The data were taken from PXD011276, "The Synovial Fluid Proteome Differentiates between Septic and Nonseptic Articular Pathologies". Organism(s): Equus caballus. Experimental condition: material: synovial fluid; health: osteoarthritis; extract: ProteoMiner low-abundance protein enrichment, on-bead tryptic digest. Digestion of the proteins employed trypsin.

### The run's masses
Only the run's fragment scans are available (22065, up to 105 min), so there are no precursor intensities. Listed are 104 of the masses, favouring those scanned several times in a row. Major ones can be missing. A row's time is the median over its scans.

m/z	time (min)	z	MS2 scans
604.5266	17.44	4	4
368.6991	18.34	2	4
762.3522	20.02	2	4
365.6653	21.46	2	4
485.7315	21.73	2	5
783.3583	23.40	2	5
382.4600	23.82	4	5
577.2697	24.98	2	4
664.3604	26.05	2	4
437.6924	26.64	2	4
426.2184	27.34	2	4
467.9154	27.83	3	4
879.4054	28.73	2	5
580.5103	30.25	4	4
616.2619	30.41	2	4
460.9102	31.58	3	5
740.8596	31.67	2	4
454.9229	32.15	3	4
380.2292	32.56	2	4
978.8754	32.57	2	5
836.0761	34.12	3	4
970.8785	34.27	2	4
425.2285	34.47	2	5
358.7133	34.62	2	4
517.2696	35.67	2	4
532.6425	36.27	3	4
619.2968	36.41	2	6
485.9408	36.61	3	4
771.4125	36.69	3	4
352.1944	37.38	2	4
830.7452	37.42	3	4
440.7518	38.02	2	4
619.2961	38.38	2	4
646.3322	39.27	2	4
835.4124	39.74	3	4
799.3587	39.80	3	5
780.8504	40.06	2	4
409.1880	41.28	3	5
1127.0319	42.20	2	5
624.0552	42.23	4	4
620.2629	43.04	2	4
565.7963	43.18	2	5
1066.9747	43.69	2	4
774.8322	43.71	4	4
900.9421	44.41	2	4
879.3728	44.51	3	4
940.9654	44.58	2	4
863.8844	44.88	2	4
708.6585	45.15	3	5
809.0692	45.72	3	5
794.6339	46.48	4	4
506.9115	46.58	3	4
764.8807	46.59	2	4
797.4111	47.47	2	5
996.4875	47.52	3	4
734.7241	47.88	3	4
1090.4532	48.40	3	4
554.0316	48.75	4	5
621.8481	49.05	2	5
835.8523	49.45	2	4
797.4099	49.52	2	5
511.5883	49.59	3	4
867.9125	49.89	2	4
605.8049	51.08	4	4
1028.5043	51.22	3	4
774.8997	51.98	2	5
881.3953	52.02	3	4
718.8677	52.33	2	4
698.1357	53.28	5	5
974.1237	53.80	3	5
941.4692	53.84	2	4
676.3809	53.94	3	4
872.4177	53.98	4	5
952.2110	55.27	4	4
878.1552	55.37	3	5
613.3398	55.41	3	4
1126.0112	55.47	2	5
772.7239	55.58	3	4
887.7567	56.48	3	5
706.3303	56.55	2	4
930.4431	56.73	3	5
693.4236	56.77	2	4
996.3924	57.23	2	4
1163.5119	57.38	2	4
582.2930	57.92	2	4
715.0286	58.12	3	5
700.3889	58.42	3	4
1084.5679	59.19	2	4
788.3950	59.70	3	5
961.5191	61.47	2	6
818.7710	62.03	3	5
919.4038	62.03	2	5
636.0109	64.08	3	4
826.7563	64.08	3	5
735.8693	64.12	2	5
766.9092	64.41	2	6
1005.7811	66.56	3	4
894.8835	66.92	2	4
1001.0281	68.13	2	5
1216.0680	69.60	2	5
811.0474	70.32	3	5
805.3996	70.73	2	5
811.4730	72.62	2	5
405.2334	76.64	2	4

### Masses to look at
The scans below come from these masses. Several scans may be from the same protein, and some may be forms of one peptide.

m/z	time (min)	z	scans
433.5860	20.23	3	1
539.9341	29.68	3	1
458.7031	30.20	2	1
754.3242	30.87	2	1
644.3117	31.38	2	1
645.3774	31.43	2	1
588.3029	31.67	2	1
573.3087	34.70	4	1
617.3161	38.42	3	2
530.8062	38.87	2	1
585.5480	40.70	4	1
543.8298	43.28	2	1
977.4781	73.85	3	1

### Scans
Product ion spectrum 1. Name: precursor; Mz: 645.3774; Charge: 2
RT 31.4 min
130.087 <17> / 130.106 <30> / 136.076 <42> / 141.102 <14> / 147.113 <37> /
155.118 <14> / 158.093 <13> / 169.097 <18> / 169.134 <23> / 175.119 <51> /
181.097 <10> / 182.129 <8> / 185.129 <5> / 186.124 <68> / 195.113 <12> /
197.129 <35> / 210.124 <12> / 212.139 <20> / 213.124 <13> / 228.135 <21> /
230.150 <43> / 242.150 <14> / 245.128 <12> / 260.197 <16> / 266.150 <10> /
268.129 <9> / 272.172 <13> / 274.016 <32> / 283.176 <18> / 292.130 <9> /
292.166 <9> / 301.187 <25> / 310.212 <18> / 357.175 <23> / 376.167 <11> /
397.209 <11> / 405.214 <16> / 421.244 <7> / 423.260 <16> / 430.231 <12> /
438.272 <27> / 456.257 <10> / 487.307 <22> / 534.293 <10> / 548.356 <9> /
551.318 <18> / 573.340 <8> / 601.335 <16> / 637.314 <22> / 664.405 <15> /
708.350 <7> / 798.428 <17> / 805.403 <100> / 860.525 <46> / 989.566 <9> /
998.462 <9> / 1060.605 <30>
Annotation:
147.11	y1 +K
260.20	y2 +L
423.26	y3 +Y
551.32	y4 +Q
664.41	y5 +I
860.53	y7 +PV
989.57	y8 +E
1060.61	y9 +A
230.15	b2 +TK
301.19	b3 +A
430.23	b4 +E
130.09	y1-NH3
534.29	y4-NH3
212.14	b2-H2O
213.12	b2-NH3
283.18	b3-H2O
310.21	int PVI
397.21	int AEPV
405.21	int IQY
438.27	int PVIQ
601.34	int PVIQY
136.08	Y immonium
Suggested sequence: TKAEPVIQYLK
Reliability: 0.99
Alternatives: none found
Protein: Afamin (AFM, F7B3I5)

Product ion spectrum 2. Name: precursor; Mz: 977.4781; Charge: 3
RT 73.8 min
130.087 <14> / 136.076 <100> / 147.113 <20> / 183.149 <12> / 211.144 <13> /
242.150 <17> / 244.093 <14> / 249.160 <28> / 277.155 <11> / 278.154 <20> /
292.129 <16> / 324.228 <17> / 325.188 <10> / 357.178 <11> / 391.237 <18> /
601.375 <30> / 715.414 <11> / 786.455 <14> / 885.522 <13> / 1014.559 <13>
Annotation:
147.11	y1 +K
278.15	y2 +M
391.24	y3 +L
601.38	y5 +PL
715.41	y6 +N
786.46	y7 +A
885.52	y8 +V
1014.56	y9 +E
277.16	b2 +IY
130.09	y1-NH3
249.16	a2
183.15	int PL-CO
211.14	int PL
242.15	int LQ
244.09	int QD
292.13	int YQ
324.23	int PLL
325.19	int NPL
357.18	int LQD
136.08	Y immonium
Suggested sequence: IYEDSDSALQLQDFYQEVANPLLMK
Reliability: 0.90
Alternatives: none found
Protein: Inter-alpha-trypsin inhibitor heavy chain 4 (ITIH4, A0A3Q2H3F6)

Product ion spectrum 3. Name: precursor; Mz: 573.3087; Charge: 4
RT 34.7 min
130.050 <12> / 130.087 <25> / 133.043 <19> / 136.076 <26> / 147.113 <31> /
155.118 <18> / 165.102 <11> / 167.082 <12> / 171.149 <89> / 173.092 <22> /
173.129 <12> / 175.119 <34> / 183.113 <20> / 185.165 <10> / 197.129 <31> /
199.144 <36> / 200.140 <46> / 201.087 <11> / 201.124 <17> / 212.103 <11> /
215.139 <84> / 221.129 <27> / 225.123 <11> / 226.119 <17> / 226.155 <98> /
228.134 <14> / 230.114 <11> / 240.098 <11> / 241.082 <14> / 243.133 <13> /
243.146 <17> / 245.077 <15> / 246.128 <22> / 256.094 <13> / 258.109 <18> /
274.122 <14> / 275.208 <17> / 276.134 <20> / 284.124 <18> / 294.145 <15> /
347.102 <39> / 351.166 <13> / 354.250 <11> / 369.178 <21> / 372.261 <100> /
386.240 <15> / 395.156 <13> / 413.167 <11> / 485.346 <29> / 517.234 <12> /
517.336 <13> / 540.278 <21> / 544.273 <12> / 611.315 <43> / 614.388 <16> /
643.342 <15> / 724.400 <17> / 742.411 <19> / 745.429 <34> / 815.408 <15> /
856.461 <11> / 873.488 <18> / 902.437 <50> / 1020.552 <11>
Annotation:
147.11	y1 +K
275.21	y2 +K
372.26	y3 +P
485.35	y4 +L
614.39	y5 +E
745.43	y6 +M
873.49	y7 +Q
1020.55	y8 +F
199.14	b2 +VV
742.41	b7
130.09	y1-NH3
354.25	y3-H2O
856.46	y7-NH3
724.40	b7-H2O
171.15	a2
Suggested sequence: VVNKAETVQEATFQMELPKK
Reliability: 0.99
Alternatives: none found
Protein: Inter-alpha-trypsin inhibitor heavy chain 4 (ITIH4, A0A3Q2H3F6)

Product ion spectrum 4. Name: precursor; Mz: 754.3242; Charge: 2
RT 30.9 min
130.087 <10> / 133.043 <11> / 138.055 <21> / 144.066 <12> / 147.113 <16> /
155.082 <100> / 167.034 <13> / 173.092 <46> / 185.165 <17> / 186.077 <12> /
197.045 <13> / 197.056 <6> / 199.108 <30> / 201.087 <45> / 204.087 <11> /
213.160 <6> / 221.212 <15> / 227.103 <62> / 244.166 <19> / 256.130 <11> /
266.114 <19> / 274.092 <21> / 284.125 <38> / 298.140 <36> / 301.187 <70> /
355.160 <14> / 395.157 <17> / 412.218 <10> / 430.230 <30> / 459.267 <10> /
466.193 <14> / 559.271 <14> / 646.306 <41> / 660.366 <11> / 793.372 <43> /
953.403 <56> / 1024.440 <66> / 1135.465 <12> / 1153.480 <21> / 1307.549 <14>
Annotation:
147.11	y1 +K
244.17	y2 +P
301.19	y3 +G
430.23	y4 +E
559.27	y5 +E
646.31	y6 +S
793.37	y7 +F
953.40	y8 +C[+57.0215]
1024.44	y9 +A
1153.48	y10 +E
1307.55	y12 +GP
201.09	b2 +AE
355.16	b4 +GP
130.09	y1-NH3
412.22	y4-H2O
1135.47	y10-H2O
466.19	b5-H2O
173.09	a2
155.08	int GP
199.11	int PE-CO
227.10	int PE
266.11	int EGP-H2O
284.13	int EGP
298.14	int PEA
133.04	C(cam) immonium
Suggested sequence: AEGPEAC[+57.0215]FSEEGPK
Reliability: 0.99
Alternatives: none found
Protein: Afamin (AFM, F7B3I5)

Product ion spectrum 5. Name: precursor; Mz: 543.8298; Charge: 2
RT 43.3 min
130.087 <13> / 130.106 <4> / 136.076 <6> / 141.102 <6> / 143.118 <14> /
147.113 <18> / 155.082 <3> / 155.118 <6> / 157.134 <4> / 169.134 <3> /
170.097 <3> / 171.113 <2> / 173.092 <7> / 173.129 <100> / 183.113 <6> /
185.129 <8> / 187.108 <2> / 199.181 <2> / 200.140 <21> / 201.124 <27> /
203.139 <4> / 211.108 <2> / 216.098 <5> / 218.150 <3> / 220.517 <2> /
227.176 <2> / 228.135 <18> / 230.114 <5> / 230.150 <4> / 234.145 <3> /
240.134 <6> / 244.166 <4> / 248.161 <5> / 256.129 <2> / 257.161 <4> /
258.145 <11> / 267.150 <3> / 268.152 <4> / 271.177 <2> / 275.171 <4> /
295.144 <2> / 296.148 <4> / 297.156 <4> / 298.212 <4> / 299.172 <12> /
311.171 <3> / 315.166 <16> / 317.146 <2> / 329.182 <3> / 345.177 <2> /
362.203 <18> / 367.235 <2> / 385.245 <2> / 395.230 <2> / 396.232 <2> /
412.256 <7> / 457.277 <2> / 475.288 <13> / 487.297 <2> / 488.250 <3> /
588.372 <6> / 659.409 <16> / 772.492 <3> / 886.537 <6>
Annotation:
147.11	y1 +K
275.17	y2 +Q
362.20	y3 +S
475.29	y4 +L
588.37	y5 +I
659.41	y6 +A
772.49	y7 +I
886.54	y8 +N
201.12	b2 +SI
315.17	b3 +N
130.09	y1-NH3
257.16	y2-H2O
258.15	y2-NH3
345.18	y3-NH3
457.28	y4-H2O
183.11	b2-H2O
297.16	b3-H2O
173.13	a2
157.13	int IA-CO
185.13	int IA
199.18	int IL-CO
200.14	int IN-CO
216.10	int SQ
227.18	int IL
228.14	int IN
298.21	int IAI
299.17	int NIA
311.17	int LSQ-H2O
329.18	int LSQ
385.25	int AILS
412.26	int INIA
Suggested sequence: SINIAILSQK
Reliability: 0.99
Alternatives: none found
Protein: Afamin (AFM, F7B3I5)

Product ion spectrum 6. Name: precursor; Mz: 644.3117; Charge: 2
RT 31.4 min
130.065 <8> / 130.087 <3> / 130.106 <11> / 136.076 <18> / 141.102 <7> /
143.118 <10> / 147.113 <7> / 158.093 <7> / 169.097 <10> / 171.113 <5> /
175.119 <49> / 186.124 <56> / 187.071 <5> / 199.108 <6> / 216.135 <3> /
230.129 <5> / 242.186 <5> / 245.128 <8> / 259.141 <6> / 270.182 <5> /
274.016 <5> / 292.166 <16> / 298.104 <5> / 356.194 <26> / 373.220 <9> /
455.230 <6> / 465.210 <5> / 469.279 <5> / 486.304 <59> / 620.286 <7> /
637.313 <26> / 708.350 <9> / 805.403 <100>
Annotation:
175.12	y1 +R
637.31	y5
708.35	y6 +A
805.40	y7 +P
298.10	b3 +[-17.0265]-QGE
158.09	y1-NH3
620.29	y5-NH3
465.21	b5-H2O
141.10	int PA-CO
169.10	int PA
186.12	int GK
187.07	int GE
245.13	int PF
Suggested sequence: [-17.0265]-QGEGKPAPFMSR
Reliability: 0.90
Alternatives: none found
Protein: Extracellular matrix protein 1 (ECM1, F6QYS3)

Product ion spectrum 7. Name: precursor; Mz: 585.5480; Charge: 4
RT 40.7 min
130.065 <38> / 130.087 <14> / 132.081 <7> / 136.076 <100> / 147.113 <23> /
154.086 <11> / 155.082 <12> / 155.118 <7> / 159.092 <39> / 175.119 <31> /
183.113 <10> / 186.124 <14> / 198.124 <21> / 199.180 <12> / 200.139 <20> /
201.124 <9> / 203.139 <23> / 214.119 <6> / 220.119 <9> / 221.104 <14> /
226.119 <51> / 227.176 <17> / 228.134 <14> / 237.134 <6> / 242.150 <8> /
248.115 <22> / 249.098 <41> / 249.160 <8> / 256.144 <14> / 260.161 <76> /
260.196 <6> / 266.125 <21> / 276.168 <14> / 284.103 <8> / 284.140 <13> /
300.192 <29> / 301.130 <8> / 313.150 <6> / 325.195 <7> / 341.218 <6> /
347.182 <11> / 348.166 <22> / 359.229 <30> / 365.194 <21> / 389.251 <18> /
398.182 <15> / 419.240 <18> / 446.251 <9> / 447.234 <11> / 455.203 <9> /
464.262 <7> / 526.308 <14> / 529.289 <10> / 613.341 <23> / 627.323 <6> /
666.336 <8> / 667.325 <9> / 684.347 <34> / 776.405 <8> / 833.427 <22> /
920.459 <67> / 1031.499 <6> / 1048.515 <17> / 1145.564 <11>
Annotation:
175.12	y1 +R
276.17	y2 +T
389.25	y3 +L
526.31	y4 +H
613.34	y5 +S
776.41	y6 +Y
833.43	y7 +G
920.46	y8 +S
1048.52	y9 +Q
1145.56	y10 +P
266.13	b2 +QH
365.19	b3 +V
464.26	b4 +V
627.32	b5 +Y
684.35	b6 +G
186.12	y3-H2O++
1031.50	y9-NH3
248.12	b2-H2O
249.10	b2-NH3
347.18	b3-H2O
348.17	b3-NH3
446.25	b4-H2O
447.23	b4-NH3
666.34	b6-H2O
667.33	b6-NH3
155.08	int GP
198.12	int PQ-CO
200.14	int NL-CO
226.12	int PQ
228.13	int NL
237.13	int HV
256.14	int PW-CO
284.14	int PW
301.13	int WN
313.15	int PQS
398.18	int PWN
455.20	int GPWN
136.08	Y immonium
159.09	W immonium
Suggested sequence: QHVVYGPWNLPQSGYSHLTR
Reliability: 0.99
Alternatives: none found
Protein: Extracellular matrix protein 1 (ECM1, F6QYS3)

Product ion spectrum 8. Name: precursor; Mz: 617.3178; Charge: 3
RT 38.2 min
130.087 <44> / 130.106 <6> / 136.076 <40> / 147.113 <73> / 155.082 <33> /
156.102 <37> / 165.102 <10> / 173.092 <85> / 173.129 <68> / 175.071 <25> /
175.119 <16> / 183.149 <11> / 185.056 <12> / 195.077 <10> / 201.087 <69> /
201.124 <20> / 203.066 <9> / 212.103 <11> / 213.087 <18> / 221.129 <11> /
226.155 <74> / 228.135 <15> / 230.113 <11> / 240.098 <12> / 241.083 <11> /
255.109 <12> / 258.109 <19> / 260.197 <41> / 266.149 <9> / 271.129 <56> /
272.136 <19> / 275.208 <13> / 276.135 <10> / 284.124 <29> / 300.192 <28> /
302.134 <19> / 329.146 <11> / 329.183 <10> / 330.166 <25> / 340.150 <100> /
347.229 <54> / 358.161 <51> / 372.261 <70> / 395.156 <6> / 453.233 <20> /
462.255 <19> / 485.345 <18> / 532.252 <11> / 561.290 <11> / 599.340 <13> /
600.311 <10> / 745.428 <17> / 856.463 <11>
Compared with scan 3, this peptide measures about 440.27 Da lighter. Shared peaks include that scan's y1, y2, y3, y4 and y6. Moved by the same mass: scan 3's b7 to 302.13 (b3 here).
Annotation:
147.11	y1 +K
275.21	y2 +K
372.26	y3 +P
485.35	y4 +L
745.43	y6 +ME
201.09	b2 +AE
302.13	b3 +T
130.09	y1-NH3
856.46	y7-NH3
284.12	b3-H2O
173.09	a2
329.15	int QEA
329.18	int TVQ
330.17	int ETV
Suggested sequence: AETVQEATFQMELPKK
Reliability: 0.90
Alternatives: none found
Protein: Inter-alpha-trypsin inhibitor heavy chain 4 (ITIH4, A0A3Q2H3F6)

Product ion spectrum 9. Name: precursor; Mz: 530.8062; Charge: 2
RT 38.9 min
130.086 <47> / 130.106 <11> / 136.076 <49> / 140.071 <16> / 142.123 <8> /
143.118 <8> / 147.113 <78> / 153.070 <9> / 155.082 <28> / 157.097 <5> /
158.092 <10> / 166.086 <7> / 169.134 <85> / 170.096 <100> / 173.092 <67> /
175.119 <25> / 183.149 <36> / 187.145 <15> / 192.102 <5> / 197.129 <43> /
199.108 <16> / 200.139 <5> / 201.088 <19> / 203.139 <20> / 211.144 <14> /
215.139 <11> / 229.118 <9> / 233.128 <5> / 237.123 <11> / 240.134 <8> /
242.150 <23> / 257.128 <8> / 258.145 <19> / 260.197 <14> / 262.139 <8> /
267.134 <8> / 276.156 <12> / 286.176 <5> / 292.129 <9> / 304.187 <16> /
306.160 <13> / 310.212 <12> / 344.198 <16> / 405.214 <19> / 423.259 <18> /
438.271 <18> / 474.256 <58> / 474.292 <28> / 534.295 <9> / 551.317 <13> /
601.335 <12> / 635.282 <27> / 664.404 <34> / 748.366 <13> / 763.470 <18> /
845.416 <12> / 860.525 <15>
Against scan 1, the neutral mass is about 229.14 Da lighter. The peaks in common include scan 1's y1, y2, y3, y4, y5 and y7. Shifted by that mass: that scan's b4 to 201.09 (b2 here).
Annotation:
147.11	y1 +K
260.20	y2 +L
423.26	y3 +Y
551.32	y4 +Q
664.40	y5 +I
763.47	y6 +V
860.53	y7 +P
201.09	b2 +AE
130.09	y1-NH3
534.30	y4-NH3
173.09	a2
310.21	int PVI
405.21	int IQY
438.27	int PVIQ
601.34	int PVIQY
136.08	Y immonium
Suggested sequence: AEPVIQYLK
Reliability: 0.99
Alternatives: none found
Protein: Afamin (AFM, F7B3I5)

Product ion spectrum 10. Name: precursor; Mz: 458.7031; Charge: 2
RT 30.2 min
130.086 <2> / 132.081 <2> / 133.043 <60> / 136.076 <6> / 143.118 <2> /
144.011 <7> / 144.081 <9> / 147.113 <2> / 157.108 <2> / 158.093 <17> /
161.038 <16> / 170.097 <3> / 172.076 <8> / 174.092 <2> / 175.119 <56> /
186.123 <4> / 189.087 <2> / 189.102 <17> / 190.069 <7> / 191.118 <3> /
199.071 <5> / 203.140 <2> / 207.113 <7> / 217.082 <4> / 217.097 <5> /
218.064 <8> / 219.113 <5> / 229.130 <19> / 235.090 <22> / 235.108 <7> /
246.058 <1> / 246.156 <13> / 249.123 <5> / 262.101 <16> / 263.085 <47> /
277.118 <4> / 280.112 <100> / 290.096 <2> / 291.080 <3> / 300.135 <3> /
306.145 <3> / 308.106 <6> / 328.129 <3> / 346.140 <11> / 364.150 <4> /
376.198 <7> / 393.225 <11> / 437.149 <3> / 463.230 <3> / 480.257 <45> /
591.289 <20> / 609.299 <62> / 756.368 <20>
Annotation:
480.26	y4
609.30	y5 +E
756.37	y6 +F
308.11	b2 +C[+57.0215]F
437.15	b3 +E
306.15	y3-H2O
463.23	y4-NH3
591.29	y5-H2O
290.10	b2-H2O
133.04	a1
280.11	a2
249.12	int TF
277.12	int FE
Suggested sequence: C[+57.0215]FERTFG
Reliability: 0.80
Alternatives: none of these - 0.20
Protein: Ectonucleotide pyrophosphatase/phosphodiesterase family member 1 (ENPP1, A0A9L0T152), if the peptide is right

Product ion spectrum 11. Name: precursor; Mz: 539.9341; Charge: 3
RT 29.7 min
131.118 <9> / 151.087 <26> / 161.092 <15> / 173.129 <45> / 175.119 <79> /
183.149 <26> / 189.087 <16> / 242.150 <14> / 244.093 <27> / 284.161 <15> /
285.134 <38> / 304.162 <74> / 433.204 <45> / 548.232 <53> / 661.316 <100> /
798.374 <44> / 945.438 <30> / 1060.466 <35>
Annotation:
175.12	y1 +R
304.16	y2 +E
433.20	y3 +E
548.23	y4 +D
661.32	y5 +L
798.37	y6 +H
945.44	y7 +F
1060.47	y8 +D
161.09	int TS-CO
189.09	int TS
242.15	int LQ
244.09	int QD
285.13	int FH
Suggested sequence: KTSLQDFHLDEER
Reliability: 0.99
Alternatives: none found
Protein: Serpin family F member 1 (SERPINF1, A0A9L0TIY3)

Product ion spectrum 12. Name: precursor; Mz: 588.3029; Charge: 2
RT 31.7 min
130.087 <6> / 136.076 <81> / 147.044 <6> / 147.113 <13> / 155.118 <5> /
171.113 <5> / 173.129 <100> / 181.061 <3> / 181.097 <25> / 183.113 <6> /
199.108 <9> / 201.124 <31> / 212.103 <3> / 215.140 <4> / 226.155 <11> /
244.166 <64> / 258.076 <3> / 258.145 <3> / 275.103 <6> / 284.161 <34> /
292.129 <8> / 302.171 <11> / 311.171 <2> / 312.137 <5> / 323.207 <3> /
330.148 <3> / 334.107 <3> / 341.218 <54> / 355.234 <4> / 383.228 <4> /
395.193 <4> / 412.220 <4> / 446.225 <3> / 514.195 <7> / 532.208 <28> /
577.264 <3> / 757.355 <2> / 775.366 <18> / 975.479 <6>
Annotation:
147.11	y1 +K
244.17	y2 +P
446.23	y4 +SD
577.26	y5 +M
775.37	y7 +PT
975.48	y9 +TV
201.12	b2 +TV
302.17	b3 +T
130.09	y1-NH3
226.16	y2-H2O
757.36	y7-H2O
183.11	b2-H2O
284.16	b3-H2O
383.23	b4-H2O
173.13	a2
171.11	int PT-CO
181.10	int PT-H2O
199.11	int PT
312.14	int PTM-H2O
330.15	int PTM
334.11	int MSD
532.21	int PTMSD
Suggested sequence: TVTVPTMSDPK
Reliability: 0.99
Alternatives: none found
Protein: Serpin family F member 1 (SERPINF1, A0A9L0TIY3)

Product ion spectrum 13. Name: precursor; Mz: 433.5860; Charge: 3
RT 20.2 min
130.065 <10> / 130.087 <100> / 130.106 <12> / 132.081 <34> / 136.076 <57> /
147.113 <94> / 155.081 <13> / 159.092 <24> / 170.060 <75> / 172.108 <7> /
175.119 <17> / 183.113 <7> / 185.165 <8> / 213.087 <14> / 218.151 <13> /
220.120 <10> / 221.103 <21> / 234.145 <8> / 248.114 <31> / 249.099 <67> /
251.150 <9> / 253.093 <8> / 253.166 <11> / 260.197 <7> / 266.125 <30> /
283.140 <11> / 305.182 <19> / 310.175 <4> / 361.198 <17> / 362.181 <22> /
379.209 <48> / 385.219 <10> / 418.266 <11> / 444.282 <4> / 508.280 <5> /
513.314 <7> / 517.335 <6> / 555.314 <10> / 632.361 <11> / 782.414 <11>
Annotation:
147.11	y1 +K
218.15	y2 +A
305.18	y3 +S
418.27	y4 +L
517.34	y5 +V
632.36	y6 +D
385.22	b3 +LRD
513.31	b4 +K
782.41	b7 +GPD
130.09	y1-NH3
253.17	b2-NH3
Suggested sequence: LRDKGPDVLSAK
Reliability: 0.99
Alternatives: none found
Protein: Inter-alpha-trypsin inhibitor heavy chain 4 (ITIH4, A0A3Q2H3F6)

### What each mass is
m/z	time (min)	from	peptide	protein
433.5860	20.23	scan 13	LRDKGPDVLSAK	ITIH4
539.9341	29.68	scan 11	KTSLQDFHLDEER	SERPINF1
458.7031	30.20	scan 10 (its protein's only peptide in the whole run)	C[+57.0215]FERTFG (uncertain)	ENPP1, if the peptide is right (rests on one peptide)
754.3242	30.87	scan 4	AEGPEAC[+57.0215]FSEEGPK	AFM
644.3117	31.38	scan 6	[-17.0265]-QGEGKPAPFMSR	ECM1
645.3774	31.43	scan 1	TKAEPVIQYLK	AFM
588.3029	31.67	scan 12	TVTVPTMSDPK	SERPINF1
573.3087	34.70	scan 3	VVNKAETVQEATFQMELPKK	ITIH4
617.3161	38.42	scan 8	AETVQEATFQMELPKK	ITIH4
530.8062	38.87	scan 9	AEPVIQYLK	AFM
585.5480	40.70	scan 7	QHVVYGPWNLPQSGYSHLTR	ECM1
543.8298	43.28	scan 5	SINIAILSQK	AFM
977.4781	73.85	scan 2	IYEDSDSALQLQDFYQEVANPLLMK	ITIH4

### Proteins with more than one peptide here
- Scans 1, 4, 5 and 9: 4 peptides of Afamin (AFM, F7B3I5). These scans cover residues 204-214, 237-246 and 583-596 of its 604 residues.
- Scans 2, 3, 8 and 13: 4 peptides of Inter-alpha-trypsin inhibitor heavy chain 4 (ITIH4, A0A3Q2H3F6). These scans cover residues 133-152, 516-540 and 573-584 of its 984 residues.
- Scans 6 and 7: 2 peptides of Extracellular matrix protein 1 (ECM1, F6QYS3). These scans cover residues 148-159 and 208-227 of its 562 residues.
- Scans 11 and 12: 2 peptides of Serpin family F member 1 (SERPINF1, A0A9L0TIY3). These scans cover residues 234-257 of its 426 residues.